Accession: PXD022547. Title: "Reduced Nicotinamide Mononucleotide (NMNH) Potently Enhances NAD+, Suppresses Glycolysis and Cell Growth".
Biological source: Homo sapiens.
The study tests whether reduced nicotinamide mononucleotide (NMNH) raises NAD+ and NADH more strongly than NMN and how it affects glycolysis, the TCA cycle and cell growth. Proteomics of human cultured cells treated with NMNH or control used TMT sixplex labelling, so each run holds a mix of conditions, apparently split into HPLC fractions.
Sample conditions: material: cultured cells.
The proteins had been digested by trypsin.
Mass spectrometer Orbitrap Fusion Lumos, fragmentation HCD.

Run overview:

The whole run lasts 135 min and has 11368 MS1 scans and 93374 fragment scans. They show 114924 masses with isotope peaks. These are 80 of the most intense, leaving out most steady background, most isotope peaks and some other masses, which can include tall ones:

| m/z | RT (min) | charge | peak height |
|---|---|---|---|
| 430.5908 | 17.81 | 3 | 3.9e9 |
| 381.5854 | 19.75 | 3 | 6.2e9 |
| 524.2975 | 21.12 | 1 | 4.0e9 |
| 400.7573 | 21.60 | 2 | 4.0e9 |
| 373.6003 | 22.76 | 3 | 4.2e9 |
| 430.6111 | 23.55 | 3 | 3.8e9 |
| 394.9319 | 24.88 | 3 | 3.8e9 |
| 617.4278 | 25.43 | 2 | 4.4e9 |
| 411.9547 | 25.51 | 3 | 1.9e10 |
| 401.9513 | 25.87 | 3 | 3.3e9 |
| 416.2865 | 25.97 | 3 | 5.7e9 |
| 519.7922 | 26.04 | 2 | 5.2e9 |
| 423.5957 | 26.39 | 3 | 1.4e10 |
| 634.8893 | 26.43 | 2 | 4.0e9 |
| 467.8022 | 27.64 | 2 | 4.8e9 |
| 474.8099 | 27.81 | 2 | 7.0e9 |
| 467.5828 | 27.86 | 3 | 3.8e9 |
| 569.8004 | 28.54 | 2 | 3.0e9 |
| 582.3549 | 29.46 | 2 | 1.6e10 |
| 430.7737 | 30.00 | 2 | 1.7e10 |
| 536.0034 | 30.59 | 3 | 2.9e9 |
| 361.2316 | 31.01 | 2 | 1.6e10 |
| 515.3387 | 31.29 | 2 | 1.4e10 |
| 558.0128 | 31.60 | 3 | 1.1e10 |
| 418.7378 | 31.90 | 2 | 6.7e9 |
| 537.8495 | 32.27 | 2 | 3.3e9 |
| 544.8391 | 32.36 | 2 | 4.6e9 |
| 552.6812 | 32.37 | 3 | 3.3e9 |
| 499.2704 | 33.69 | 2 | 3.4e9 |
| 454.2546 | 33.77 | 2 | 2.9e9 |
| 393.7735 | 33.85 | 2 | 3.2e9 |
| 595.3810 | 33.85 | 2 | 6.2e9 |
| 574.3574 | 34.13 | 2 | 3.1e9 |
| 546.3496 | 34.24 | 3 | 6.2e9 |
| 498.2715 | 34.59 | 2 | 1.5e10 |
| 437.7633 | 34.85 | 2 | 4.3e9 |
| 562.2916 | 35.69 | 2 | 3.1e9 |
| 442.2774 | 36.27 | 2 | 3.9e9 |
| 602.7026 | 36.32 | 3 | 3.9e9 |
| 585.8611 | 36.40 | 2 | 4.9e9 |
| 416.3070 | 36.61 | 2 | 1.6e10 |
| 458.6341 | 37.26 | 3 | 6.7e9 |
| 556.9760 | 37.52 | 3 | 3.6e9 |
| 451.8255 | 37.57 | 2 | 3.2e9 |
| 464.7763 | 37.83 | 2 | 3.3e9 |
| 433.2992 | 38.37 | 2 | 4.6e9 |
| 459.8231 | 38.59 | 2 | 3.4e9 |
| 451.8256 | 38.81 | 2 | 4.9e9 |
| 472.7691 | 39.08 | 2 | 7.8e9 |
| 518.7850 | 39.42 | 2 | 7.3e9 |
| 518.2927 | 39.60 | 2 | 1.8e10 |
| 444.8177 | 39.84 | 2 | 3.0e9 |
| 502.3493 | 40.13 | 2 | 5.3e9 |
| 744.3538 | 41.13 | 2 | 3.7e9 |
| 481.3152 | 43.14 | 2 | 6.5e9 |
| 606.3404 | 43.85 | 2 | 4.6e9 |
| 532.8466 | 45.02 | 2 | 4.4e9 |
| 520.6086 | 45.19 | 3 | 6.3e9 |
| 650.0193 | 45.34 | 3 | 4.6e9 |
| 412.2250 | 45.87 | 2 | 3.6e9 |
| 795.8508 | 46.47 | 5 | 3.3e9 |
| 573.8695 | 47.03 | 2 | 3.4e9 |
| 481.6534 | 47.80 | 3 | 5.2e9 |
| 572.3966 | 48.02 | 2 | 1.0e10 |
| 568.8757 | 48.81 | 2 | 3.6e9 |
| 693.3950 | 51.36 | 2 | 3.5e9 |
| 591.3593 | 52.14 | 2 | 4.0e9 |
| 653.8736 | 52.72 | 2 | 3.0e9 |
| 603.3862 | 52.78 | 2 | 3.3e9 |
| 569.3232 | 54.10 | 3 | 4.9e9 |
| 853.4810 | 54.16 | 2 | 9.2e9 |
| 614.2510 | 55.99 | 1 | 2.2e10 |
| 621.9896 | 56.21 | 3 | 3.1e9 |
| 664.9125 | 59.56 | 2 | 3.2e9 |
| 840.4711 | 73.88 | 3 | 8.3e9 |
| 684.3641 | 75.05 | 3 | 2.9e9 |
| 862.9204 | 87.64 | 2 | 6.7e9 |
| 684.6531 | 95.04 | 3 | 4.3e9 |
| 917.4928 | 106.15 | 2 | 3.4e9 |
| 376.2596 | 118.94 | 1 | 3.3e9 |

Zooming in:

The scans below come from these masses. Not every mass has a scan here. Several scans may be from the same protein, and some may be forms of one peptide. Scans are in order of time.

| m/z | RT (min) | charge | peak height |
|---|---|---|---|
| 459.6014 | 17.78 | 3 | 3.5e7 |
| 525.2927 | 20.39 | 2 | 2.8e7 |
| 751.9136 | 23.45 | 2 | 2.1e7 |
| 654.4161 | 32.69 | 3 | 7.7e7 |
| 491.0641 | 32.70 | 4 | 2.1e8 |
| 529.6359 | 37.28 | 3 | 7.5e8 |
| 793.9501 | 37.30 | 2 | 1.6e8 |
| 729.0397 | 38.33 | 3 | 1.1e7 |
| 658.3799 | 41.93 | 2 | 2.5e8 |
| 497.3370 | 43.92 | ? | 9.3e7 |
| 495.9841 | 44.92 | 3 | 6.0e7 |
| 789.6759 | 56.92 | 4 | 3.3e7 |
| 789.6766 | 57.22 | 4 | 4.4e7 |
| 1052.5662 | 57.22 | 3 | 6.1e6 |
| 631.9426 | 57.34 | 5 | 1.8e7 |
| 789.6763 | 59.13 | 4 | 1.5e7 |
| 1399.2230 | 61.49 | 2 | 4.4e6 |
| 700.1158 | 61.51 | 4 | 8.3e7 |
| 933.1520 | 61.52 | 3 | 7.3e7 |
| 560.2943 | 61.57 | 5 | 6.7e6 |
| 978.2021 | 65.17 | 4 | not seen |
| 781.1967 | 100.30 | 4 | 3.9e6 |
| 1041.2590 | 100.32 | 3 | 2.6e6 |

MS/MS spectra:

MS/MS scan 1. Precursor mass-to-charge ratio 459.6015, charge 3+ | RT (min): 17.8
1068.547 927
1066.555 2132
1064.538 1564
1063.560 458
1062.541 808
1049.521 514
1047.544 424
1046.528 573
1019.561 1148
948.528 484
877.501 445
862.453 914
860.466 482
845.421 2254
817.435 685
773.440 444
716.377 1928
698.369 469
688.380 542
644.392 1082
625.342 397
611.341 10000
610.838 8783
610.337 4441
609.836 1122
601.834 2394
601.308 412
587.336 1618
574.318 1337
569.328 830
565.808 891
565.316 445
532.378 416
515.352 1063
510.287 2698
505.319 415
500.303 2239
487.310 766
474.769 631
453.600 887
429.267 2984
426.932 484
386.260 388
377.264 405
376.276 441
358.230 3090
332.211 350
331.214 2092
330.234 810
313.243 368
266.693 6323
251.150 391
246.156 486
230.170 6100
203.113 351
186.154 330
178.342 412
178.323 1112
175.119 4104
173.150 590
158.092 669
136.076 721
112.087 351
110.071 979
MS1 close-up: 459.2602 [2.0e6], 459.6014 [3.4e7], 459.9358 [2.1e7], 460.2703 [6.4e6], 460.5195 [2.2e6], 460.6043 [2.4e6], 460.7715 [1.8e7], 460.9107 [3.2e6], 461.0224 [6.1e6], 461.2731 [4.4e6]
Rank 1: [TMT6plex]-QAASEEK[TMT6plex]R, secure, 99%
Protein: NF-kappa-B essential modulator (IKBKG, Q9Y6K9)
Fragment assignments:
1068.547 927 [?]
1066.555 2132 [?]
1064.538 1564 [?]
1063.560 458 [?]
1062.541 808 [?]
1049.521 514 [?]
1047.544 424 [?]
1046.528 573 [?]
1019.561 1148 [y_7]
948.528 484 [y_6]
877.501 445 [y_5]
862.453 914 [?]
860.466 482 [y_5-NH3]
845.421 2254 [b_6]
817.435 685 [?]
773.440 444 [y_4-NH3]
716.377 1928 [b_5]
698.369 469 [b_5-H2O]
688.380 542 [a_5]
644.392 1082 [y_3-NH3]
625.342 397 [?]
611.341 10000 [?]
610.838 8783 [?]
610.337 4441 [?]
609.836 1122 [?]
601.834 2394 [?]
601.308 412 [?]
587.336 1618 [b_4]
574.318 1337 [?]
569.328 830 [b_4-H2O]
565.808 891 [?]
565.316 445 [?]
532.378 416 [y_2]
515.352 1063 [y_2-NH3]
510.287 2698 [y_7^2]
505.319 415 [?]
500.303 2239 [b_3]
487.310 766 [internal EK[TMT6plex]]
474.769 631 [y_6^2]
453.600 887 [parent-H2O^3]
429.267 2984 [b_2]
426.932 484 [?]
386.260 388 [?]
377.264 405 [?]
376.276 441 [?]
358.230 3090 [b_1]
332.211 350 [?]
331.214 2092 [y_3^2]
330.234 810 [a_1]
313.243 368 [?]
266.693 6323 [y_2^2]
251.150 391 [?]
246.156 486 [?]
230.170 6100 [cleaved tag]
203.113 351 [?]
186.154 330 [?]
178.342 412 [?]
178.323 1112 [?]
175.119 4104 [y_1]
173.150 590 [?]
158.092 669 [y_1-NH3]
136.076 721 [?]
112.087 351 [immonium R-NH3]
110.071 979 [?]

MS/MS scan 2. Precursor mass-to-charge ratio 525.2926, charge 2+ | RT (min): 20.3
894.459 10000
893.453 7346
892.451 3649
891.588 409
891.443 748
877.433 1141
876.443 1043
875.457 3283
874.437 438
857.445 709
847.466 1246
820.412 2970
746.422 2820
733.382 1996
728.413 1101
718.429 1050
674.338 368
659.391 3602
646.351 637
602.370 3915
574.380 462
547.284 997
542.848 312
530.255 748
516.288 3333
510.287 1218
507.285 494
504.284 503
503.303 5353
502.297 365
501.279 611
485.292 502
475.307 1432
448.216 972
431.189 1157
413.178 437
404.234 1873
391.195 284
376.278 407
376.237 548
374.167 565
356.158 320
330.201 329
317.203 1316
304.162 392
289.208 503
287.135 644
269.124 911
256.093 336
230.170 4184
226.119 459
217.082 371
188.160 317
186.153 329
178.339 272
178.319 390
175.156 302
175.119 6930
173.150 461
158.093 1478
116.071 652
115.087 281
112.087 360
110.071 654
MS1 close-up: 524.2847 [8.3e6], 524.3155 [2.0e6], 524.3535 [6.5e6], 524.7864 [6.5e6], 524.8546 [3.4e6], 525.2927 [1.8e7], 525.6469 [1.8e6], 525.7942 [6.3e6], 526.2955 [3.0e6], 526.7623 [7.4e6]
Rank 1: [TMT6plex]-SSVVGSER, secure, 99%
Protein: NF-kappa-B essential modulator (IKBKG, Q9Y6K9)
Fragment assignments:
894.459 10000 [?]
893.453 7346 [?]
892.451 3649 [?]
891.588 409 [?]
891.443 748 [?]
877.433 1141 [?]
876.443 1043 [?]
875.457 3283 [?]
874.437 438 [?]
857.445 709 [?]
847.466 1246 [?]
820.412 2970 [?]
746.422 2820 [b_6]
733.382 1996 [y_7]
728.413 1101 [b_6-H2O]
718.429 1050 [a_6]
674.338 368 [?]
659.391 3602 [b_5]
646.351 637 [y_6]
602.370 3915 [b_4]
574.380 462 [a_4]
547.284 997 [y_5]
542.848 312 [?]
530.255 748 [y_5-NH3]
516.288 3333 [parent-H2O^2]
510.287 1218 [?]
507.285 494 [?]
504.284 503 [?]
503.303 5353 [b_3]
502.297 365 [?]
501.279 611 [?]
485.292 502 [b_3-H2O]
475.307 1432 [a_3]
448.216 972 [y_4]
431.189 1157 [y_4-NH3]
413.178 437 [?]
404.234 1873 [b_2]
391.195 284 [y_3]
376.278 407 [?]
376.237 548 [a_2]
374.167 565 [y_3-NH3]
356.158 320 [?]
330.201 329 [?]
317.203 1316 [b_1]
304.162 392 [y_2]
289.208 503 [a_1]
287.135 644 [y_2-NH3]
269.124 911 [?]
256.093 336 [?]
230.170 4184 [cleaved tag]
226.119 459 [?]
217.082 371 [internal SE]
188.160 317 [?]
186.153 329 [?]
178.339 272 [?]
178.319 390 [?]
175.156 302 [?]
175.119 6930 [y_1]
173.150 461 [?]
158.093 1478 [y_1-NH3]
116.071 652 [?]
115.087 281 [?]
112.087 360 [immonium R-NH3]
110.071 654 [?]

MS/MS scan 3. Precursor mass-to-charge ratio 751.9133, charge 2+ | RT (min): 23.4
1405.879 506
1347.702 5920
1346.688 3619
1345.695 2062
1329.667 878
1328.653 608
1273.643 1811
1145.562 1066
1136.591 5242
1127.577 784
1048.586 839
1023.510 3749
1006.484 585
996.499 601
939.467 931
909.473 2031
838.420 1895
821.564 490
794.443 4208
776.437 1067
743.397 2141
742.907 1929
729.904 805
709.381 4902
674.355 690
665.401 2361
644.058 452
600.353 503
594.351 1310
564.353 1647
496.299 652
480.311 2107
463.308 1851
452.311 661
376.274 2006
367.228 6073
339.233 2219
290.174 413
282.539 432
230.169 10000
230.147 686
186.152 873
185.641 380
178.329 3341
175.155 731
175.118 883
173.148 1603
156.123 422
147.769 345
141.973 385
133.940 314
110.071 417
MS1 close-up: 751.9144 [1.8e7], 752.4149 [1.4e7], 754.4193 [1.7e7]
Rank 1: [TMT6plex]-HLNDETTSK[TMT6plex], secure, 99%
Protein: CYFIP-related Rac1 interactor B (CYRIB, Q9NUQ9)
Fragment assignments:
1405.879 506 [?]
1347.702 5920 [?]
1346.688 3619 [?]
1345.695 2062 [?]
1329.667 878 [?]
1328.653 608 [?]
1273.643 1811 [?]
1145.562 1066 [?]
1136.591 5242 [y_8]
1127.577 784 [?]
1048.586 839 [?]
1023.510 3749 [y_7]
1006.484 585 [y_7-NH3]
996.499 601 [?]
939.467 931 [b_6]
909.473 2031 [y_6]
838.420 1895 [b_5]
821.564 490 [?]
794.443 4208 [y_5]
776.437 1067 [y_5-H2O]
743.397 2141 [parent-NH3^2]
742.907 1929 [parent-H2O^2]
729.904 805 [?]
709.381 4902 [b_4]
674.355 690 [?]
665.401 2361 [y_4]
644.058 452 [?]
600.353 503 [?]
594.351 1310 [b_3]
564.353 1647 [y_3]
496.299 652 [?]
480.311 2107 [b_2]
463.308 1851 [y_2]
452.311 661 [a_2]
376.274 2006 [y_1]
367.228 6073 [b_1]
339.233 2219 [a_1]
290.174 413 [?]
282.539 432 [?]
230.169 10000 [cleaved tag]
230.147 686 [?]
186.152 873 [?]
185.641 380 [?]
178.329 3341 [?]
175.155 731 [?]
175.118 883 [?]
173.148 1603 [?]
156.123 422 [?]
147.769 345 [?]
141.973 385 [?]
133.940 314 [?]
110.071 417 [immonium H]

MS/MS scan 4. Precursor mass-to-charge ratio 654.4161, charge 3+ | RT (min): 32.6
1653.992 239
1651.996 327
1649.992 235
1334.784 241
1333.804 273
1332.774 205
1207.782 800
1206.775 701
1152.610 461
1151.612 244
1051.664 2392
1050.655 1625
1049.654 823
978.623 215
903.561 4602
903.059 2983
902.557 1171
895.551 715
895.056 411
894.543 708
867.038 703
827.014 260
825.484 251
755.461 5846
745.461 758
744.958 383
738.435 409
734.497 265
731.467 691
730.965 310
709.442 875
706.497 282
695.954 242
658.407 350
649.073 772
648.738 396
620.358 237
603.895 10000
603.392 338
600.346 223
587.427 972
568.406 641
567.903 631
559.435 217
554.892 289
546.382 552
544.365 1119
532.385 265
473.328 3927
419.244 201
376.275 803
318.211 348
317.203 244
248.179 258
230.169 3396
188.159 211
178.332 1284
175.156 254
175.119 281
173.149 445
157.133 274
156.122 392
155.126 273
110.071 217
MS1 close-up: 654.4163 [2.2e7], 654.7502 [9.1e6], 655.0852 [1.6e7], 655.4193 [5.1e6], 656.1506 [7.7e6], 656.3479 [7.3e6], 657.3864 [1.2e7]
Rank 1: [TMT6plex]-K[TMT6plex]FK[TMT6plex]DPNAPK[TMT6plex], secure, 99%
Protein: High mobility group protein B1 (HMGB1, P09429) (or a close relative)
Fragment assignments:
1653.992 239 [?]
1651.996 327 [?]
1649.992 235 [?]
1334.784 241 [?]
1333.804 273 [?]
1332.774 205 [?]
1207.782 800 [b_4 M+1]
1206.775 701 [b_4]
1152.610 461 [?]
1151.612 244 [?]
1051.664 2392 [?]
1050.655 1625 [?]
1049.654 823 [?]
978.623 215 [?]
903.561 4602 [?]
903.059 2983 [?]
902.557 1171 [?]
895.551 715 [?]
895.056 411 [?]
894.543 708 [?]
867.038 703 [?]
827.014 260 [?]
825.484 251 [?]
755.461 5846 [y_5]
745.461 758 [?]
744.958 383 [b_7^2]
738.435 409 [y_5-NH3]
734.497 265 [b_2]
731.467 691 [?]
730.965 310 [?]
709.442 875 [b_6^2]
706.497 282 [a_2]
695.954 242 [?]
658.407 350 [y_4]
649.073 772 [parent-NH3^3 M+1]
648.738 396 [parent-NH3^3]
620.358 237 [internal FK[TMT6plex]D]
603.895 10000 [b_4^2]
603.392 338 [?]
600.346 223 [?]
587.427 972 [b_1]
568.406 641 [?]
567.903 631 [?]
559.435 217 [a_1]
554.892 289 [?]
546.382 552 [b_3^2]
544.365 1119 [y_3]
532.385 265 [?]
473.328 3927 [y_2]
419.244 201 [?]
376.275 803 [y_1]
318.211 348 [?]
317.203 244 [?]
248.179 258 [?]
230.169 3396 [cleaved tag]
188.159 211 [?]
178.332 1284 [?]
175.156 254 [?]
175.119 281 [?]
173.149 445 [?]
157.133 274 [?]
156.122 392 [?]
155.126 273 [?]
110.071 217 [?]

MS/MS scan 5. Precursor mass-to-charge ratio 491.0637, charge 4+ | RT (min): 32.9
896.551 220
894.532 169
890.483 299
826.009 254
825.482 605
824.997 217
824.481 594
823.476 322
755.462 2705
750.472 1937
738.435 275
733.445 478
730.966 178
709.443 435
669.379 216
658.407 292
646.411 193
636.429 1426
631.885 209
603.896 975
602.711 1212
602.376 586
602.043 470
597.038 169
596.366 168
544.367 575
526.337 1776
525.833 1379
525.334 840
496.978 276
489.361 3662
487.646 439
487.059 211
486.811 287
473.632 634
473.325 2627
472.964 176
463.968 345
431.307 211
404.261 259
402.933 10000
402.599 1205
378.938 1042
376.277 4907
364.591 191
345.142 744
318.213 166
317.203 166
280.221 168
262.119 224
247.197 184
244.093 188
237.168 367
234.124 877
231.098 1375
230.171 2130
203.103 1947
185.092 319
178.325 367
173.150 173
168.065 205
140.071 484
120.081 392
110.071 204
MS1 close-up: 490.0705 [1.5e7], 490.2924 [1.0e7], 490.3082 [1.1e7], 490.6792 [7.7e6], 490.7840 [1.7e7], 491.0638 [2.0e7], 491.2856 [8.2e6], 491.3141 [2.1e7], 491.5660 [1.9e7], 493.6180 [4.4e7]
Same neutral mass as scan 4, at another charge and at about the same time. The peaks in common include that scan's b_4^2, b_6^2, y_1, y_2, y_3, y_4 and y_5.
Rank 1: [TMT6plex]-K[TMT6plex]FK[TMT6plex]DPNAPK[TMT6plex], secure, 99%
Protein: High mobility group protein B1 (HMGB1, P09429) (or a close relative)
Fragment assignments:
896.551 220 [?]
894.532 169 [?]
890.483 299 [?]
826.009 254 [?]
825.482 605 [?]
824.997 217 [?]
824.481 594 [?]
823.476 322 [?]
755.462 2705 [y_5]
750.472 1937 [?]
738.435 275 [y_5-NH3]
733.445 478 [?]
730.966 178 [?]
709.443 435 [b_6^2]
669.379 216 [?]
658.407 292 [y_4]
646.411 193 [?]
636.429 1426 [?]
631.885 209 [?]
603.896 975 [b_4^2]
602.711 1212 [?]
602.376 586 [?]
602.043 470 [?]
597.038 169 [?]
596.366 168 [?]
544.367 575 [y_3]
526.337 1776 [?]
525.833 1379 [?]
525.334 840 [?]
496.978 276 [b_7^3]
489.361 3662 [?]
487.646 439 [?]
487.059 211 [parent-NH3^4 M+1]
486.811 287 [parent-NH3^4]
473.632 634 [?]
473.325 2627 [y_2]
472.964 176 [?]
463.968 345 [?]
431.307 211 [?]
404.261 259 [?]
402.933 10000 [b_4^3]
402.599 1205 [?]
378.938 1042 [?]
376.277 4907 [y_1]
364.591 191 [b_3^3]
345.142 744 [?]
318.213 166 [?]
317.203 166 [?]
280.221 168 [?]
262.119 224 [?]
247.197 184 [?]
244.093 188 [?]
237.168 367 [y_2^2]
234.124 877 [?]
231.098 1375 [?]
230.171 2130 [cleaved tag]
203.103 1947 [?]
185.092 319 [?]
178.325 367 [?]
173.150 173 [?]
168.065 205 [?]
140.071 484 [?]
120.081 392 [immonium F]
110.071 204 [?]

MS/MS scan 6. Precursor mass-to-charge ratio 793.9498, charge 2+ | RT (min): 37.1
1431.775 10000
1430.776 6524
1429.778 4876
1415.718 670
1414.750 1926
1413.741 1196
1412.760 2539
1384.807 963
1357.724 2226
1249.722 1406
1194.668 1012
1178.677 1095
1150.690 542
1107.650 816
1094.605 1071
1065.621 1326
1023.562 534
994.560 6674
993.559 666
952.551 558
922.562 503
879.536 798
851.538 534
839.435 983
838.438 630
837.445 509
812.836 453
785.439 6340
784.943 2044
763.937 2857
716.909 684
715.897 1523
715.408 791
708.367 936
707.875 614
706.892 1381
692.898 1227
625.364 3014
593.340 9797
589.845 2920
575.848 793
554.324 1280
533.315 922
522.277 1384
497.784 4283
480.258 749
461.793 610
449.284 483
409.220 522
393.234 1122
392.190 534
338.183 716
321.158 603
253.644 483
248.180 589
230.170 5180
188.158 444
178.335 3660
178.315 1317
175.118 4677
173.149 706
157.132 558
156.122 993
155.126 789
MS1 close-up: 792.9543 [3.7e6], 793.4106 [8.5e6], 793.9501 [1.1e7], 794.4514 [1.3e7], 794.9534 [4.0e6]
Rank 1: [TMT6plex]-YEK[TMT6plex]DIAAYR, secure, 99%
Protein: High mobility group protein B1 (HMGB1, P09429) (or a close relative)
Fragment assignments:
1431.775 10000 [?]
1430.776 6524 [?]
1429.778 4876 [?]
1415.718 670 [?]
1414.750 1926 [?]
1413.741 1196 [?]
1412.760 2539 [?]
1384.807 963 [?]
1357.724 2226 [?]
1249.722 1406 [b_7]
1194.668 1012 [y_8]
1178.677 1095 [b_6]
1150.690 542 [a_6]
1107.650 816 [b_5]
1094.605 1071 [?]
1065.621 1326 [y_7]
1023.562 534 [?]
994.560 6674 [b_4]
993.559 666 [?]
952.551 558 [?]
922.562 503 [?]
879.536 798 [b_3]
851.538 534 [a_3]
839.435 983 [?]
838.438 630 [?]
837.445 509 [?]
812.836 453 [?]
785.439 6340 [parent-NH3^2]
784.943 2044 [parent-H2O^2]
763.937 2857 [?]
716.909 684 [?]
715.897 1523 [?]
715.408 791 [?]
708.367 936 [y_6]
707.875 614 [?]
706.892 1381 [b_8^2]
692.898 1227 [?]
625.364 3014 [b_7^2]
593.340 9797 [y_5]
589.845 2920 [b_6^2]
575.848 793 [?]
554.324 1280 [b_5^2]
533.315 922 [y_7^2]
522.277 1384 [b_2]
497.784 4283 [b_4^2]
480.258 749 [y_4]
461.793 610 [?]
449.284 483 [?]
409.220 522 [y_3]
393.234 1122 [b_1]
392.190 534 [y_3-NH3]
338.183 716 [y_2]
321.158 603 [y_2-NH3]
253.644 483 [?]
248.180 589 [?]
230.170 5180 [cleaved tag]
188.158 444 [?]
178.335 3660 [?]
178.315 1317 [?]
175.118 4677 [y_1]
173.149 706 [?]
157.132 558 [?]
156.122 993 [?]
155.126 789 [?]

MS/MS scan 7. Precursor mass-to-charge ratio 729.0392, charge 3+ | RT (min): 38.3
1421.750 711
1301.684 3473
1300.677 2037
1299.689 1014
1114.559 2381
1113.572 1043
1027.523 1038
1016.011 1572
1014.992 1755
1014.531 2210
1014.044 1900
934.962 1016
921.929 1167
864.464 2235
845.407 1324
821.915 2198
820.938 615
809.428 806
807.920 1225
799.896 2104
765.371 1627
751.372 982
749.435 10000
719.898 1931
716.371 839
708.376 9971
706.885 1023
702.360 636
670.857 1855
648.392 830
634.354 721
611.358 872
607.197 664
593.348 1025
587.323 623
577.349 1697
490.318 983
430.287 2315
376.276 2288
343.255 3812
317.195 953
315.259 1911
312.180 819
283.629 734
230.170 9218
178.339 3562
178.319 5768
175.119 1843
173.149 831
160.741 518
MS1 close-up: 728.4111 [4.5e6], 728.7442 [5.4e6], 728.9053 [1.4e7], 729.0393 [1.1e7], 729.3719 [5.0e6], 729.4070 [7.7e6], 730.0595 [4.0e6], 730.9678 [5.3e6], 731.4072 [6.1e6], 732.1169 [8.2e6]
Rank 1: [TMT6plex]-LEDEEARGSGGAGALPEAAR, probable, 90%
Protein: tRNA (guanosine(18)-2'-O)-methyltransferase TARBP1 (TARBP1, Q13395)
Fragment assignments:
1421.750 711 [?]
1301.684 3473 [?]
1300.677 2037 [?]
1299.689 1014 [?]
1114.559 2381 [?]
1113.572 1043 [y_13]
1027.523 1038 [?]
1016.011 1572 [?]
1014.992 1755 [?]
1014.531 2210 [?]
1014.044 1900 [?]
934.962 1016 [b_17^2]
921.929 1167 [y_19^2]
864.464 2235 [?]
845.407 1324 [b_5]
821.915 2198 [b_15^2]
820.938 615 [?]
809.428 806 [?]
807.920 1225 [?]
799.896 2104 [y_17^2]
765.371 1627 [b_14^2]
751.372 982 [?]
749.435 10000 [?]
719.898 1931 [?]
716.371 839 [b_4]
708.376 9971 [?]
706.885 1023 [?]
702.360 636 [?]
670.857 1855 [y_15^2]
648.392 830 [?]
634.354 721 [?]
611.358 872 [?]
607.197 664 [?]
593.348 1025 [?]
587.323 623 [b_3]
577.349 1697 [?]
490.318 983 [?]
430.287 2315 [?]
376.276 2288 [?]
343.255 3812 [b_1]
317.195 953 [y_3]
315.259 1911 [a_1]
312.180 819 [?]
283.629 734 [?]
230.170 9218 [cleaved tag]
178.339 3562 [?]
178.319 5768 [?]
175.119 1843 [y_1]
173.149 831 [?]
160.741 518 [?]

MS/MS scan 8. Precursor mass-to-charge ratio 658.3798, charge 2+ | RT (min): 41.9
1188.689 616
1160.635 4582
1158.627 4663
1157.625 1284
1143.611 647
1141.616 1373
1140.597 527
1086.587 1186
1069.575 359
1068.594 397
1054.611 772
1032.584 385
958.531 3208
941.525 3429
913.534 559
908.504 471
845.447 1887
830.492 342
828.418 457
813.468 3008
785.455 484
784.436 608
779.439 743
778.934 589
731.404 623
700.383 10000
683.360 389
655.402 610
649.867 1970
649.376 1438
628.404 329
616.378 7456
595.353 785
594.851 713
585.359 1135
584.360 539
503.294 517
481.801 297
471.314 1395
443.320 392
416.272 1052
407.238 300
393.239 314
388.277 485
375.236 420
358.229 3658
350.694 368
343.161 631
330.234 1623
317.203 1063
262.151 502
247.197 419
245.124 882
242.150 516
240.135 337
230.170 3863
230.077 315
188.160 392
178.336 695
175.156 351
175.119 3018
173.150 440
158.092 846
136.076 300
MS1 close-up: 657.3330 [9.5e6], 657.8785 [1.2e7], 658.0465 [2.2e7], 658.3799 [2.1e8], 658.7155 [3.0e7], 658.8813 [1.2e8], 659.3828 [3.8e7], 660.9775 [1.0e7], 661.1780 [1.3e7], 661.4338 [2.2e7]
Rank 1: [TMT6plex]-QINDIQLSR, secure, 99%
Protein: Eukaryotic translation initiation factor 3 subunit I (EIF3I, Q13347)
Fragment assignments:
1188.689 616 [?]
1160.635 4582 [?]
1158.627 4663 [?]
1157.625 1284 [?]
1143.611 647 [?]
1141.616 1373 [?]
1140.597 527 [?]
1086.587 1186 [?]
1069.575 359 [?]
1068.594 397 [?]
1054.611 772 [b_7]
1032.584 385 [?]
958.531 3208 [y_8]
941.525 3429 [b_6]
913.534 559 [a_6]
908.504 471 [?]
845.447 1887 [y_7]
830.492 342 [?]
828.418 457 [y_7-NH3]
813.468 3008 [b_5]
785.455 484 [?]
784.436 608 [?]
779.439 743 [?]
778.934 589 [?]
731.404 623 [y_6]
700.383 10000 [b_4]
683.360 389 [b_4-NH3]
655.402 610 [?]
649.867 1970 [parent-NH3^2]
649.376 1438 [parent-H2O^2]
628.404 329 [?]
616.378 7456 [y_5]
595.353 785 [?]
594.851 713 [?]
585.359 1135 [b_3]
584.360 539 [?]
503.294 517 [y_4]
481.801 297 [?]
471.314 1395 [b_2]
443.320 392 [a_2]
416.272 1052 [?]
407.238 300 [?]
393.239 314 [?]
388.277 485 [?]
375.236 420 [y_3]
358.229 3658 [b_1]
350.694 368 [?]
343.161 631 [internal IND]
330.234 1623 [a_1]
317.203 1063 [?]
262.151 502 [y_2]
247.197 419 [?]
245.124 882 [y_2-NH3]
242.150 516 [internal IQ]
240.135 337 [?]
230.170 3863 [cleaved tag]
230.077 315 [internal ND]
188.160 392 [?]
178.336 695 [?]
175.156 351 [?]
175.119 3018 [y_1]
173.150 440 [?]
158.092 846 [y_1-NH3]
136.076 300 [?]

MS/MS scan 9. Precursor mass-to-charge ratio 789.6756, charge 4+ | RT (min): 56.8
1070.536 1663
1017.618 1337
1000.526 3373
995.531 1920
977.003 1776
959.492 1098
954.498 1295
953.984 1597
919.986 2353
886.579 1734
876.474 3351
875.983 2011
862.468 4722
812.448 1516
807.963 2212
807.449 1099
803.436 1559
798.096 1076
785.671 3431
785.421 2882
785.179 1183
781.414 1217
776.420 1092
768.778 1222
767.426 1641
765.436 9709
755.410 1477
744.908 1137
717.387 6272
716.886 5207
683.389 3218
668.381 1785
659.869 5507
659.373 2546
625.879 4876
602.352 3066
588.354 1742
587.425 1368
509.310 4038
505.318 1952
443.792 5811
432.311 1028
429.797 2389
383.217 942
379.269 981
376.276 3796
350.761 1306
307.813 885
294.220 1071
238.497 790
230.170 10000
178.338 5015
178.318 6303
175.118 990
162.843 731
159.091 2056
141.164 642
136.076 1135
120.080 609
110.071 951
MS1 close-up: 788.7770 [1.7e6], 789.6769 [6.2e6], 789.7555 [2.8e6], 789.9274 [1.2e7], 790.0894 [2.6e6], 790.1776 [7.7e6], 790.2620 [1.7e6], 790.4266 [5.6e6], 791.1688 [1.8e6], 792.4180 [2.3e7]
Rank 1: [TMT6plex]-K[TMT6plex]LGEMWNN[Deamidated]TAADDK[TMT6plex]QPYEK[TMT6plex], probable, 90% / [TMT6plex]-K[TMT6plex]LGEMWN[Deamidated]NTAADDK[TMT6plex]QPYEK[TMT6plex], outside chance, 10%
Localization is not certain.
Protein: High mobility group protein B1 (HMGB1, P09429)
Fragment assignments (best match):
1070.536 1663 [?]
1017.618 1337 [b_5]
1000.526 3373 [?]
995.531 1920 [?]
977.003 1776 [y_13^2]
959.492 1098 [?]
954.498 1295 [?]
953.984 1597 [?]
919.986 2353 [y_12^2]
886.579 1734 [b_4]
876.474 3351 [y_5-NH3]
875.983 2011 [?]
862.468 4722 [y_11^2]
812.448 1516 [?]
807.963 2212 [?]
807.449 1099 [?]
803.436 1559 [y_10-NH3^2]
798.096 1076 [?]
785.671 3431 [parent-NH3^4 M+1]
785.421 2882 [parent-NH3^4]
785.179 1183 [parent-H2O^4]
781.414 1217 [?]
776.420 1092 [y_9^2]
768.778 1222 [?]
767.426 1641 [y_9-H2O^2]
765.436 9709 [y_4]
755.410 1477 [?]
744.908 1137 [?]
717.387 6272 [b_8^2 M+1]
716.886 5207 [b_8^2]
683.389 3218 [y_7^2]
668.381 1785 [y_3]
659.869 5507 [?]
659.373 2546 [b_7^2]
625.879 4876 [y_6^2]
602.352 3066 [b_6^2]
588.354 1742 [?]
587.425 1368 [b_1]
509.310 4038 [b_5^2]
505.318 1952 [y_2]
443.792 5811 [b_4^2]
432.311 1028 [?]
429.797 2389 [?]
383.217 942 [y_4^2]
379.269 981 [b_3^2]
376.276 3796 [y_1]
350.761 1306 [b_2^2]
307.813 885 [?]
294.220 1071 [b_1^2]
238.497 790 [?]
230.170 10000 [cleaved tag]
178.338 5015 [?]
178.318 6303 [?]
175.118 990 [?]
162.843 731 [?]
159.091 2056 [immonium W]
141.164 642 [?]
136.076 1135 [immonium Y]
120.080 609 [?]
110.071 951 [?]

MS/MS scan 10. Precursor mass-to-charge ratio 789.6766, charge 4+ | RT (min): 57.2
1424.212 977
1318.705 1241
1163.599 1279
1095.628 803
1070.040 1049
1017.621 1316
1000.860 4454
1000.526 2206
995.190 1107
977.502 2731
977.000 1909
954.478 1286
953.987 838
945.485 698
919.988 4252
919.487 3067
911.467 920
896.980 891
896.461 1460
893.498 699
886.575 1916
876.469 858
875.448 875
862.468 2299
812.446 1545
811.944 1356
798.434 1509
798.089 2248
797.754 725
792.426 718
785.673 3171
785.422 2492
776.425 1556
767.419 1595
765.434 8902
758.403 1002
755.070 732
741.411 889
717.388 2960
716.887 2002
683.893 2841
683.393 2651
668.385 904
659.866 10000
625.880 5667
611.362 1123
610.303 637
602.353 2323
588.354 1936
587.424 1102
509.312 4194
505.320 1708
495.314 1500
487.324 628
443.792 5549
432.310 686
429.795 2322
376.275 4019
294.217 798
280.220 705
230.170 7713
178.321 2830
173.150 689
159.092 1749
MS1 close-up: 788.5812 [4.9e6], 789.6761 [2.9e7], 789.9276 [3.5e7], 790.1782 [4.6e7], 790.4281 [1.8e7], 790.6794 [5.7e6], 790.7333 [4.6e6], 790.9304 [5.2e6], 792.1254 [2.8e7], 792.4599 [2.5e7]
The same precursor as scan 9 and at about the same time. A modification may sit on another residue here, which would move the fragments between the two sites. The peaks in common include scan 9's y_2, y_3, y_4, y_6^2, y_7^2, y_9^2, y_11^2 and y_13^2.
Rank 1: [TMT6plex]-K[TMT6plex]LGEMWN[Deamidated]NTAADDK[TMT6plex]QPYEK[TMT6plex], secure, 98%
Protein: High mobility group protein B1 (HMGB1, P09429)
Fragment assignments:
1424.212 977 [?]
1318.705 1241 [?]
1163.599 1279 [?]
1095.628 803 [?]
1070.040 1049 [y_14^2]
1017.621 1316 [b_5]
1000.860 4454 [?]
1000.526 2206 [?]
995.190 1107 [?]
977.502 2731 [y_13^2 M+1]
977.000 1909 [y_13^2]
954.478 1286 [?]
953.987 838 [?]
945.485 698 [?]
919.988 4252 [y_12^2 M+1]
919.487 3067 [y_12^2]
911.467 920 [?]
896.980 891 [?]
896.461 1460 [?]
893.498 699 [y_5]
886.575 1916 [b_4]
876.469 858 [y_5-NH3]
875.448 875 [?]
862.468 2299 [y_11^2]
812.446 1545 [y_10^2 M+1]
811.944 1356 [y_10^2]
798.434 1509 [?]
798.089 2248 [?]
797.754 725 [b_15^3]
792.426 718 [?]
785.673 3171 [parent-NH3^4 M+1]
785.422 2492 [parent-NH3^4]
776.425 1556 [y_9^2]
767.419 1595 [b_9^2]
765.434 8902 [y_4]
758.403 1002 [b_9-H2O^2]
755.070 732 [b_14^3]
741.411 889 [?]
717.388 2960 [b_8^2 M+1]
716.887 2002 [b_8^2]
683.893 2841 [y_7^2 M+1]
683.393 2651 [y_7^2]
668.385 904 [y_3]
659.866 10000 [b_7^2]
625.880 5667 [y_6^2]
611.362 1123 [?]
610.303 637 [?]
602.353 2323 [b_6^2]
588.354 1936 [?]
587.424 1102 [b_1]
509.312 4194 [b_5^2]
505.320 1708 [y_2]
495.314 1500 [?]
487.324 628 [?]
443.792 5549 [b_4^2]
432.310 686 [?]
429.795 2322 [?]
376.275 4019 [y_1]
294.217 798 [b_1^2]
280.220 705 [?]
230.170 7713 [cleaved tag]
178.321 2830 [?]
173.150 689 [?]
159.092 1749 [immonium W]

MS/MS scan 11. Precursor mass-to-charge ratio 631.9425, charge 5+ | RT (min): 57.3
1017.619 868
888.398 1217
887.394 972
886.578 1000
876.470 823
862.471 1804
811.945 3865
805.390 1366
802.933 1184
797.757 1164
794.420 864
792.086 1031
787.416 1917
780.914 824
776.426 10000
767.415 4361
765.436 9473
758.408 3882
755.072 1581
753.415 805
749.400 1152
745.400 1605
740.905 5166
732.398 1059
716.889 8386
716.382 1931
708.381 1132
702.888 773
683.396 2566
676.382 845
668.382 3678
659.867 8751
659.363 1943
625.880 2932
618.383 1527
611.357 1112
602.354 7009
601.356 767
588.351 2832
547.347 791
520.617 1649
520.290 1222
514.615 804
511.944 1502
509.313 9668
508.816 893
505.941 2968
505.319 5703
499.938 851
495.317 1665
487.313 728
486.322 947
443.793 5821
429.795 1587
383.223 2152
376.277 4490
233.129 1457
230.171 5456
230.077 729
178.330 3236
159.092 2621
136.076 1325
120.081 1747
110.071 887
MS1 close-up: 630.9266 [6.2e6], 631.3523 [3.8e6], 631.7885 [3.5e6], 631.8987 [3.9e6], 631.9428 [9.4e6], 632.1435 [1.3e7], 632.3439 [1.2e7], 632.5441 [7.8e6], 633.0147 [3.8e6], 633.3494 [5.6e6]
Same neutral mass as scan 10, in a different charge state and at about the same time. Recurring here: that scan's y_2, y_3, y_4, y_6^2, y_7^2, y_9^2, y_10^2 and y_11^2.
Rank 1: [TMT6plex]-K[TMT6plex]LGEMWN[Deamidated]NTAADDK[TMT6plex]QPYEK[TMT6plex], probable, 85% / [TMT6plex]-K[TMT6plex]LGEMWNN[Deamidated]TAADDK[TMT6plex]QPYEK[TMT6plex], outside chance, 10%
Localization is not certain.
Protein: High mobility group protein B1 (HMGB1, P09429)
Fragment assignments (best match):
1017.619 868 [b_5]
888.398 1217 [?]
887.394 972 [?]
886.578 1000 [b_4]
876.470 823 [y_5-NH3]
862.471 1804 [y_11^2]
811.945 3865 [y_10^2]
805.390 1366 [?]
802.933 1184 [b_10^2]
797.757 1164 [b_15^3]
794.420 864 [b_10-NH3^2]
792.086 1031 [?]
787.416 1917 [?]
780.914 824 [?]
776.426 10000 [y_9^2]
767.415 4361 [b_9^2]
765.436 9473 [y_4]
758.408 3882 [b_9-H2O^2]
755.072 1581 [b_14^3]
753.415 805 [?]
749.400 1152 [?]
745.400 1605 [?]
740.905 5166 [y_8^2]
732.398 1059 [y_8-NH3^2]
716.889 8386 [b_8^2]
716.382 1931 [internal DDK[TMT6plex]Q]
708.381 1132 [b_8-NH3^2]
702.888 773 [?]
683.396 2566 [y_7^2]
676.382 845 [?]
668.382 3678 [y_3]
659.867 8751 [b_7^2]
659.363 1943 [internal ADDK[TMT6plex]]
625.880 2932 [y_6^2]
618.383 1527 [?]
611.357 1112 [?]
602.354 7009 [b_6^2]
601.356 767 [internal DK[TMT6plex]Q]
588.351 2832 [?]
547.347 791 [?]
520.617 1649 [?]
520.290 1222 [?]
514.615 804 [?]
511.944 1502 [?]
509.313 9668 [b_5^2]
508.816 893 [?]
505.941 2968 [?]
505.319 5703 [y_2]
499.938 851 [?]
495.317 1665 [?]
487.313 728 [y_2-H2O]
486.322 947 [internal K[TMT6plex]Q]
443.793 5821 [b_4^2]
429.795 1587 [?]
383.223 2152 [y_4^2]
376.277 4490 [y_1]
233.129 1457 [?]
230.171 5456 [cleaved tag]
230.077 729 [internal N[Deamidated]N]
178.330 3236 [?]
159.092 2621 [immonium W]
136.076 1325 [immonium Y]
120.081 1747 [?]
110.071 887 [?]

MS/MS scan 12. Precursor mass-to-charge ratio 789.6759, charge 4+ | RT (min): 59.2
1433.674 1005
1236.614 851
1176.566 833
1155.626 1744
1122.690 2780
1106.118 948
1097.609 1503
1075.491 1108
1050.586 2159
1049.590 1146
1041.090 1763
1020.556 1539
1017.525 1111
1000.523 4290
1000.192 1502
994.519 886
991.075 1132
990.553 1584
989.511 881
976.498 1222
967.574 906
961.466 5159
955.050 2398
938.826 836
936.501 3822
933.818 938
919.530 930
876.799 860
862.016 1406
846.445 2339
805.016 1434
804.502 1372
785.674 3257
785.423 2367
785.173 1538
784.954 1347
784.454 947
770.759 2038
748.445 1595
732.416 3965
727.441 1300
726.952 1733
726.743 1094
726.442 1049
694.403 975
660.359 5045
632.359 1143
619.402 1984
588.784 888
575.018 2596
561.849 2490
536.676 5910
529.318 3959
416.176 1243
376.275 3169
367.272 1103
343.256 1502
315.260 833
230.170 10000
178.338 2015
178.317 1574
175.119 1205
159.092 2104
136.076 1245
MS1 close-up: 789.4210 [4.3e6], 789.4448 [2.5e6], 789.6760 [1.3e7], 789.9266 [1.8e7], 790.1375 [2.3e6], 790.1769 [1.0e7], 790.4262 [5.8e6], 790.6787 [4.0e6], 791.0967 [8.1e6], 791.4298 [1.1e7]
Rank 1: [TMT6plex]-LGEMWN[Deamidated]NTAADDK[TMT6plex]QPYEK[TMT6plex]K[TMT6plex], probable, 90% / [TMT6plex]-LGEMWNN[Deamidated]TAADDK[TMT6plex]QPYEK[TMT6plex]K[TMT6plex], outside chance, 5%
Localization is not certain.
Protein: High mobility group protein B1 (HMGB1, P09429)
Fragment assignments (best match):
1433.674 1005 [b_11]
1236.614 851 [?]
1176.566 833 [b_8]
1155.626 1744 [y_14^2]
1122.690 2780 [y_5]
1106.118 948 [?]
1097.609 1503 [?]
1075.491 1108 [b_7]
1050.586 2159 [?]
1049.590 1146 [?]
1041.090 1763 [y_12^2]
1020.556 1539 [?]
1017.525 1111 [?]
1000.523 4290 [?]
1000.192 1502 [?]
994.519 886 [?]
991.075 1132 [?]
990.553 1584 [y_11^2]
989.511 881 [?]
976.498 1222 [?]
967.574 906 [?]
961.466 5159 [b_6]
955.050 2398 [y_10^2]
938.826 836 [?]
936.501 3822 [?]
933.818 938 [?]
919.530 930 [y_9^2]
876.799 860 [?]
862.016 1406 [y_8^2]
846.445 2339 [b_5]
805.016 1434 [?]
804.502 1372 [y_7^2]
785.674 3257 [parent-NH3^4 M+1]
785.423 2367 [parent-NH3^4]
785.173 1538 [parent-H2O^4]
784.954 1347 [?]
784.454 947 [?]
770.759 2038 [y_14^3]
748.445 1595 [?]
732.416 3965 [y_13^3]
727.441 1300 [?]
726.952 1733 [?]
726.743 1094 [?]
726.442 1049 [?]
694.403 975 [y_12^3]
660.359 5045 [b_4]
632.359 1143 [?]
619.402 1984 [?]
588.784 888 [?]
575.018 2596 [y_8^3]
561.849 2490 [y_5^2]
536.676 5910 [y_7^3]
529.318 3959 [b_3]
416.176 1243 [?]
376.275 3169 [y_1]
367.272 1103 [y_2^2]
343.256 1502 [b_1]
315.260 833 [a_1]
230.170 10000 [cleaved tag]
178.338 2015 [?]
178.317 1574 [?]
175.119 1205 [?]
159.092 2104 [immonium W]
136.076 1245 [immonium Y]

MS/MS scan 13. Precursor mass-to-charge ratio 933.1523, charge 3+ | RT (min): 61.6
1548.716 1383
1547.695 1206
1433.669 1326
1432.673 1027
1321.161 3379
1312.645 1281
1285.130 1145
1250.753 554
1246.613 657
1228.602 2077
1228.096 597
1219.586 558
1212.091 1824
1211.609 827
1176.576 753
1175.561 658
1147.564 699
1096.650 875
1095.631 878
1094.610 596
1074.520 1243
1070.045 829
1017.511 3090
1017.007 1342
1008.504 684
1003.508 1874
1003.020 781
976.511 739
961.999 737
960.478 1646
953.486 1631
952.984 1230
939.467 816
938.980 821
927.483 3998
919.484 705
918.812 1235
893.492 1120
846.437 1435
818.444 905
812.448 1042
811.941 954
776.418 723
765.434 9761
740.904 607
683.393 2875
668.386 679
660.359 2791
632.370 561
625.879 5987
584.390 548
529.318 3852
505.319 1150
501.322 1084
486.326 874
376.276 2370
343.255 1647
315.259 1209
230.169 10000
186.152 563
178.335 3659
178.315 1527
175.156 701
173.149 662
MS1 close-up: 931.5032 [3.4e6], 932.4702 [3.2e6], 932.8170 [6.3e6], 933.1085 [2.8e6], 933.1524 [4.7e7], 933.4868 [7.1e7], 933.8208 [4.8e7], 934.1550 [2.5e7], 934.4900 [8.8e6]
Compared with scan 9, this peptide measures about 358.24 Da lighter. Shared peaks include that scan's y_1, y_2, y_3, y_4, y_6^2, y_7^2 and y_9^2.
Rank 1: [TMT6plex]-LGEMWNNTAADDK[TMT6plex]QPYEK[TMT6plex], secure, 99%
Protein: High mobility group protein B1 (HMGB1, P09429)
Fragment assignments:
1548.716 1383 [?]
1547.695 1206 [b_12]
1433.669 1326 [b_11 M+1]
1432.673 1027 [b_11]
1321.161 3379 [?]
1312.645 1281 [?]
1285.130 1145 [?]
1250.753 554 [y_6]
1246.613 657 [b_9]
1228.602 2077 [b_9-H2O]
1228.096 597 [y_17^2]
1219.586 558 [y_17-NH3^2]
1212.091 1824 [?]
1211.609 827 [b_17^2]
1176.576 753 [?]
1175.561 658 [b_8]
1147.564 699 [?]
1096.650 875 [?]
1095.631 878 [?]
1094.610 596 [?]
1074.520 1243 [b_7]
1070.045 829 [?]
1017.511 3090 [b_14^2 M+1]
1017.007 1342 [b_14^2]
1008.504 684 [b_14-NH3^2]
1003.508 1874 [?]
1003.020 781 [?]
976.511 739 [y_13^2]
961.999 737 [?]
960.478 1646 [b_6]
953.486 1631 [b_13^2 M+1]
952.984 1230 [b_13^2]
939.467 816 [?]
938.980 821 [?]
927.483 3998 [parent-NH3^3]
919.484 705 [y_12^2]
918.812 1235 [?]
893.492 1120 [y_5]
846.437 1435 [b_5]
818.444 905 [a_5]
812.448 1042 [y_10^2 M+1]
811.941 954 [y_10^2]
776.418 723 [y_9^2]
765.434 9761 [y_4]
740.904 607 [y_8^2]
683.393 2875 [y_7^2]
668.386 679 [y_3]
660.359 2791 [b_4]
632.370 561 [?]
625.879 5987 [y_6^2]
584.390 548 [?]
529.318 3852 [b_3]
505.319 1150 [y_2]
501.322 1084 [a_3]
486.326 874 [internal K[TMT6plex]Q]
376.276 2370 [y_1]
343.255 1647 [b_1]
315.259 1209 [a_1]
230.169 10000 [cleaved tag]
186.152 563 [?]
178.335 3659 [?]
178.315 1527 [?]
175.156 701 [?]
173.149 662 [?]

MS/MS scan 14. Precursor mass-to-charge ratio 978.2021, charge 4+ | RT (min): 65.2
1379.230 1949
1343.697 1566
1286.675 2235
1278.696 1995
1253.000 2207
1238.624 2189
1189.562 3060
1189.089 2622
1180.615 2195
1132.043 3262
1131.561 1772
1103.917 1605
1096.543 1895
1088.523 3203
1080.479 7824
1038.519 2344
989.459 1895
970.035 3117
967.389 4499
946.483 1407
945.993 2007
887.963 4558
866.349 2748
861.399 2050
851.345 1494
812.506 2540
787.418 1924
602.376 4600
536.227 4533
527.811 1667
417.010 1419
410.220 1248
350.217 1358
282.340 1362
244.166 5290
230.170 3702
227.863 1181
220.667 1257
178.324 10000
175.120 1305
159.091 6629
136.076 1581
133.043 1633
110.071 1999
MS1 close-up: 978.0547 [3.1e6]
Rank 1: LGTYMGHTGAVWC[Carbamidomethyl]VDADWDTK[TMT6plex]HVLTGSADNSC[Carbamidomethyl]R, probable, 90%
Protein: Eukaryotic translation initiation factor 3 subunit I (EIF3I, Q13347)
Fragment assignments:
1379.230 1949 [?]
1343.697 1566 [?]
1286.675 2235 [?]
1278.696 1995 [?]
1253.000 2207 [?]
1238.624 2189 [?]
1189.562 3060 [?]
1189.089 2622 [?]
1180.615 2195 [?]
1132.043 3262 [?]
1131.561 1772 [y_18^2]
1103.917 1605 [?]
1096.543 1895 [?]
1088.523 3203 [b_11]
1080.479 7824 [y_10]
1038.519 2344 [y_16^2]
989.459 1895 [b_10]
970.035 3117 [?]
967.389 4499 [y_9]
946.483 1407 [?]
945.993 2007 [?]
887.963 4558 [y_14^2]
866.349 2748 [y_8]
861.399 2050 [b_8]
851.345 1494 [?]
812.506 2540 [?]
787.418 1924 [?]
602.376 4600 [?]
536.227 4533 [y_4]
527.811 1667 [?]
417.010 1419 [?]
410.220 1248 [?]
350.217 1358 [?]
282.340 1362 [?]
244.166 5290 [a_3]
230.170 3702 [cleaved tag]
227.863 1181 [?]
220.667 1257 [?]
178.324 10000 [?]
175.120 1305 [y_1]
159.091 6629 [immonium W]
136.076 1581 [immonium Y]
133.043 1633 [immonium C(cam)]
110.071 1999 [immonium H]

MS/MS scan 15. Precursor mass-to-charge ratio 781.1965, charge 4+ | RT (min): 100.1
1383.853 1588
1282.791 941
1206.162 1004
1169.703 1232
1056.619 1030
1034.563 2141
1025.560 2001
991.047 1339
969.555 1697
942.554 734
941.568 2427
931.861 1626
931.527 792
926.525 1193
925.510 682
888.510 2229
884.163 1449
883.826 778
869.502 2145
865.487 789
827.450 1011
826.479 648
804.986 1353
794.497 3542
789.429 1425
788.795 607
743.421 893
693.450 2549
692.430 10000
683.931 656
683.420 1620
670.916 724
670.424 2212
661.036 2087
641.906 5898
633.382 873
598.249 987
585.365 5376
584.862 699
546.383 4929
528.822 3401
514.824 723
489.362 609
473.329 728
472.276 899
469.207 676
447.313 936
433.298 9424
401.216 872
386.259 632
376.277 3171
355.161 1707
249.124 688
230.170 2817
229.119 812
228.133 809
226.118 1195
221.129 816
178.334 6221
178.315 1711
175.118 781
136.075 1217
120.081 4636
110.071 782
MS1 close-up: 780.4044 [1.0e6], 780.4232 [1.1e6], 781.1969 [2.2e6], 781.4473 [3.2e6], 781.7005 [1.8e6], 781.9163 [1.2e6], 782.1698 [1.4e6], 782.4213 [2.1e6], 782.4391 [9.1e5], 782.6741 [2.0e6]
Rank 1: [TMT6plex]-RVTNVGSLLLTPQENESLFTFLGK[TMT6plex], secure, 99%
Protein: Actin nucleation-promoting factor WASL (WASL, O00401)
Fragment assignments:
1383.853 1588 [b_11]
1282.791 941 [b_10]
1206.162 1004 [b_20-H2O^2]
1169.703 1232 [?]
1056.619 1030 [?]
1034.563 2141 [b_17^2]
1025.560 2001 [b_17-H2O^2]
991.047 1339 [b_16^2]
969.555 1697 [?]
942.554 734 [?]
941.568 2427 [y_6]
931.861 1626 [?]
931.527 792 [?]
926.525 1193 [b_15^2]
925.510 682 [?]
888.510 2229 [?]
884.163 1449 [?]
883.826 778 [?]
869.502 2145 [b_14^2]
865.487 789 [?]
827.450 1011 [?]
826.479 648 [?]
804.986 1353 [b_13^2]
794.497 3542 [y_5]
789.429 1425 [?]
788.795 607 [?]
743.421 893 [?]
693.450 2549 [y_4]
692.430 10000 [b_11^2]
683.931 656 [?]
683.420 1620 [b_11-H2O^2]
670.916 724 [?]
670.424 2212 [?]
661.036 2087 [?]
641.906 5898 [b_10^2]
633.382 873 [?]
598.249 987 [internal PQENE]
585.365 5376 [b_9^2]
584.862 699 [?]
546.383 4929 [y_3]
528.822 3401 [b_8^2]
514.824 723 [?]
489.362 609 [?]
473.329 728 [?]
472.276 899 [b_7^2]
469.207 676 [internal PQEN]
447.313 936 [?]
433.298 9424 [y_2]
401.216 872 [?]
386.259 632 [?]
376.277 3171 [y_1]
355.161 1707 [internal PQE]
249.124 688 [internal FT]
230.170 2817 [cleaved tag]
229.119 812 [?]
228.133 809 [?]
226.118 1195 [internal PQ]
221.129 816 [internal FT-CO]
178.334 6221 [?]
178.315 1711 [?]
175.118 781 [?]
136.075 1217 [?]
120.081 4636 [immonium F]
110.071 782 [?]

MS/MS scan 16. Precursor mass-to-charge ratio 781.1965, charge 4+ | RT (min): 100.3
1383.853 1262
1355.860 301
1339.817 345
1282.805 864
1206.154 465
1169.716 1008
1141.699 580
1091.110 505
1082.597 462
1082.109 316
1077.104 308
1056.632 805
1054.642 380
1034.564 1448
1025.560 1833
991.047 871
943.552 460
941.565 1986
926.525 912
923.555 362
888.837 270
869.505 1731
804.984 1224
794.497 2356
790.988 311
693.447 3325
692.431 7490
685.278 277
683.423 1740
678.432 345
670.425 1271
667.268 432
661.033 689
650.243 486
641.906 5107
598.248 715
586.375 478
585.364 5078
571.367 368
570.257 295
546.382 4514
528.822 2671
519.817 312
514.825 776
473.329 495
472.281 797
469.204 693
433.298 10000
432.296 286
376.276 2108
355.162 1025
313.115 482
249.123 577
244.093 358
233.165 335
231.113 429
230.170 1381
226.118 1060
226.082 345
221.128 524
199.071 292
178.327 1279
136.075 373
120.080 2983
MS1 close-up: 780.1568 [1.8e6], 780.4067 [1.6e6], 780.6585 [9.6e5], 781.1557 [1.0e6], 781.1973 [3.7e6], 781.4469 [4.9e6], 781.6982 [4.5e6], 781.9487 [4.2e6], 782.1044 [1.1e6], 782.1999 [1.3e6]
Same precursor as scan 15 and at about the same time. Shared peaks include that scan's b_16^2, b_17^2, y_1, y_2, y_3, y_4, y_5 and y_6.
Rank 1: [TMT6plex]-RVTNVGSLLLTPQENESLFTFLGK[TMT6plex], secure, 99%
Protein: Actin nucleation-promoting factor WASL (WASL, O00401)
Fragment assignments:
1383.853 1262 [b_11]
1355.860 301 [a_11]
1339.817 345 [?]
1282.805 864 [b_10]
1206.154 465 [b_20-H2O^2]
1169.716 1008 [b_9]
1141.699 580 [?]
1091.110 505 [b_18^2]
1082.597 462 [b_18-NH3^2]
1082.109 316 [b_18-H2O^2]
1077.104 308 [?]
1056.632 805 [b_8]
1054.642 380 [y_7]
1034.564 1448 [b_17^2]
1025.560 1833 [b_17-H2O^2]
991.047 871 [b_16^2]
943.552 460 [b_7]
941.565 1986 [y_6]
926.525 912 [b_15^2]
923.555 362 [y_6-H2O]
888.837 270 [?]
869.505 1731 [b_14^2]
804.984 1224 [b_13^2]
794.497 2356 [y_5]
790.988 311 [?]
693.447 3325 [y_4]
692.431 7490 [b_11^2]
685.278 277 [internal PQENES]
683.423 1740 [b_11-H2O^2]
678.432 345 [?]
670.425 1271 [?]
667.268 432 [?]
661.033 689 [?]
650.243 486 [?]
641.906 5107 [b_10^2]
598.248 715 [internal PQENE]
586.375 478 [?]
585.364 5078 [b_9^2]
571.367 368 [?]
570.257 295 [?]
546.382 4514 [y_3]
528.822 2671 [b_8^2]
519.817 312 [b_8-H2O^2]
514.825 776 [?]
473.329 495 [?]
472.281 797 [b_7^2]
469.204 693 [internal PQEN]
433.298 10000 [y_2]
432.296 286 [?]
376.276 2108 [y_1]
355.162 1025 [internal PQE]
313.115 482 [?]
249.123 577 [internal FT]
244.093 358 [internal EN]
233.165 335 [?]
231.113 429 [internal FT-H2O]
230.170 1381 [cleaved tag]
226.118 1060 [internal PQ]
226.082 345 [internal EN-H2O]
221.128 524 [internal FT-CO]
199.071 292 [?]
178.327 1279 [?]
136.075 373 [?]
120.080 2983 [immonium F]

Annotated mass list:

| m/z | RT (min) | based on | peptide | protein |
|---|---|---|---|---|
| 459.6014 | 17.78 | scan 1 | [TMT6plex]-QAASEEK[TMT6plex]R | IKBKG |
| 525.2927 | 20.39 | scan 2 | [TMT6plex]-SSVVGSER | IKBKG |
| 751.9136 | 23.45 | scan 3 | [TMT6plex]-HLNDETTSK[TMT6plex] | CYRIB |
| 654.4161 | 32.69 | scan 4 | [TMT6plex]-K[TMT6plex]FK[TMT6plex]DPNAPK[TMT6plex] | HMGB1 (or a close relative) |
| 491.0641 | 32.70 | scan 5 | [TMT6plex]-K[TMT6plex]FK[TMT6plex]DPNAPK[TMT6plex] | HMGB1 (or a close relative) |
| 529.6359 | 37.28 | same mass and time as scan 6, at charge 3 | [TMT6plex]-YEK[TMT6plex]DIAAYR | HMGB1 (or a close relative) |
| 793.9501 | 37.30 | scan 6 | [TMT6plex]-YEK[TMT6plex]DIAAYR | HMGB1 (or a close relative) |
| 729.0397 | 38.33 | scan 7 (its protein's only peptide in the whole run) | [TMT6plex]-LEDEEARGSGGAGALPEAAR | TARBP1 (rests on one peptide) |
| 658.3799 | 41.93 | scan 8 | [TMT6plex]-QINDIQLSR | EIF3I |
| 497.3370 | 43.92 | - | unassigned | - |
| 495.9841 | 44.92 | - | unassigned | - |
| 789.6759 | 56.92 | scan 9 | [TMT6plex]-K[TMT6plex]LGEMWNN[Deamidated]TAADDK[TMT6plex]QPYEK[TMT6plex] (site uncertain) | HMGB1 |
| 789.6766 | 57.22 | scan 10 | [TMT6plex]-K[TMT6plex]LGEMWN[Deamidated]NTAADDK[TMT6plex]QPYEK[TMT6plex] | HMGB1 |
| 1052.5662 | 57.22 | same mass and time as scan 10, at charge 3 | [TMT6plex]-K[TMT6plex]LGEMWN[Deamidated]NTAADDK[TMT6plex]QPYEK[TMT6plex] | HMGB1 |
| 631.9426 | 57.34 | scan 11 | [TMT6plex]-K[TMT6plex]LGEMWN[Deamidated]NTAADDK[TMT6plex]QPYEK[TMT6plex] (site uncertain) | HMGB1 |
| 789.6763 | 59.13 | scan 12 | [TMT6plex]-LGEMWN[Deamidated]NTAADDK[TMT6plex]QPYEK[TMT6plex]K[TMT6plex] (site uncertain) | HMGB1 |
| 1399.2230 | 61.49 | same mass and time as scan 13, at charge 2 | [TMT6plex]-LGEMWNNTAADDK[TMT6plex]QPYEK[TMT6plex] | HMGB1 |
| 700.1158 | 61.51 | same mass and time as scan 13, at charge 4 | [TMT6plex]-LGEMWNNTAADDK[TMT6plex]QPYEK[TMT6plex] | HMGB1 |
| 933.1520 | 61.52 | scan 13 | [TMT6plex]-LGEMWNNTAADDK[TMT6plex]QPYEK[TMT6plex] | HMGB1 |
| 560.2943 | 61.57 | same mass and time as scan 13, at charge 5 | [TMT6plex]-LGEMWNNTAADDK[TMT6plex]QPYEK[TMT6plex] | HMGB1 |
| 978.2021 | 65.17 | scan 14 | LGTYMGHTGAVWC[Carbamidomethyl]VDADWDTK[TMT6plex]HVLTGSADNSC[Carbamidomethyl]R | EIF3I |
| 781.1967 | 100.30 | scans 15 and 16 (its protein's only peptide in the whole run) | [TMT6plex]-RVTNVGSLLLTPQENESLFTFLGK[TMT6plex] | WASL (rests on one peptide) |
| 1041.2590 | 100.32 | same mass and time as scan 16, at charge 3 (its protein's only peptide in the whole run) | [TMT6plex]-RVTNVGSLLLTPQENESLFTFLGK[TMT6plex] | WASL (rests on one peptide) |

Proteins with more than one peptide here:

- Scans 1 and 2: 2 peptides of NF-kappa-B essential modulator (IKBKG, Q9Y6K9). These scans cover residues 218-225 and 247-254 of its 419 residues.
- Scans 4, 5, 6, 9, 10, 11, 12 and 13: 5 peptides of High mobility group protein B1 (HMGB1, P09429). These scans cover residues 88-96, 128-147 and 155-163 of its 215 residues. 2 of the peptides could also come from a close relative.
- Scans 8 and 14: 2 peptides of Eukaryotic translation initiation factor 3 subunit I (EIF3I, Q13347). These scans cover residues 45-77 and 190-198 of its 325 residues.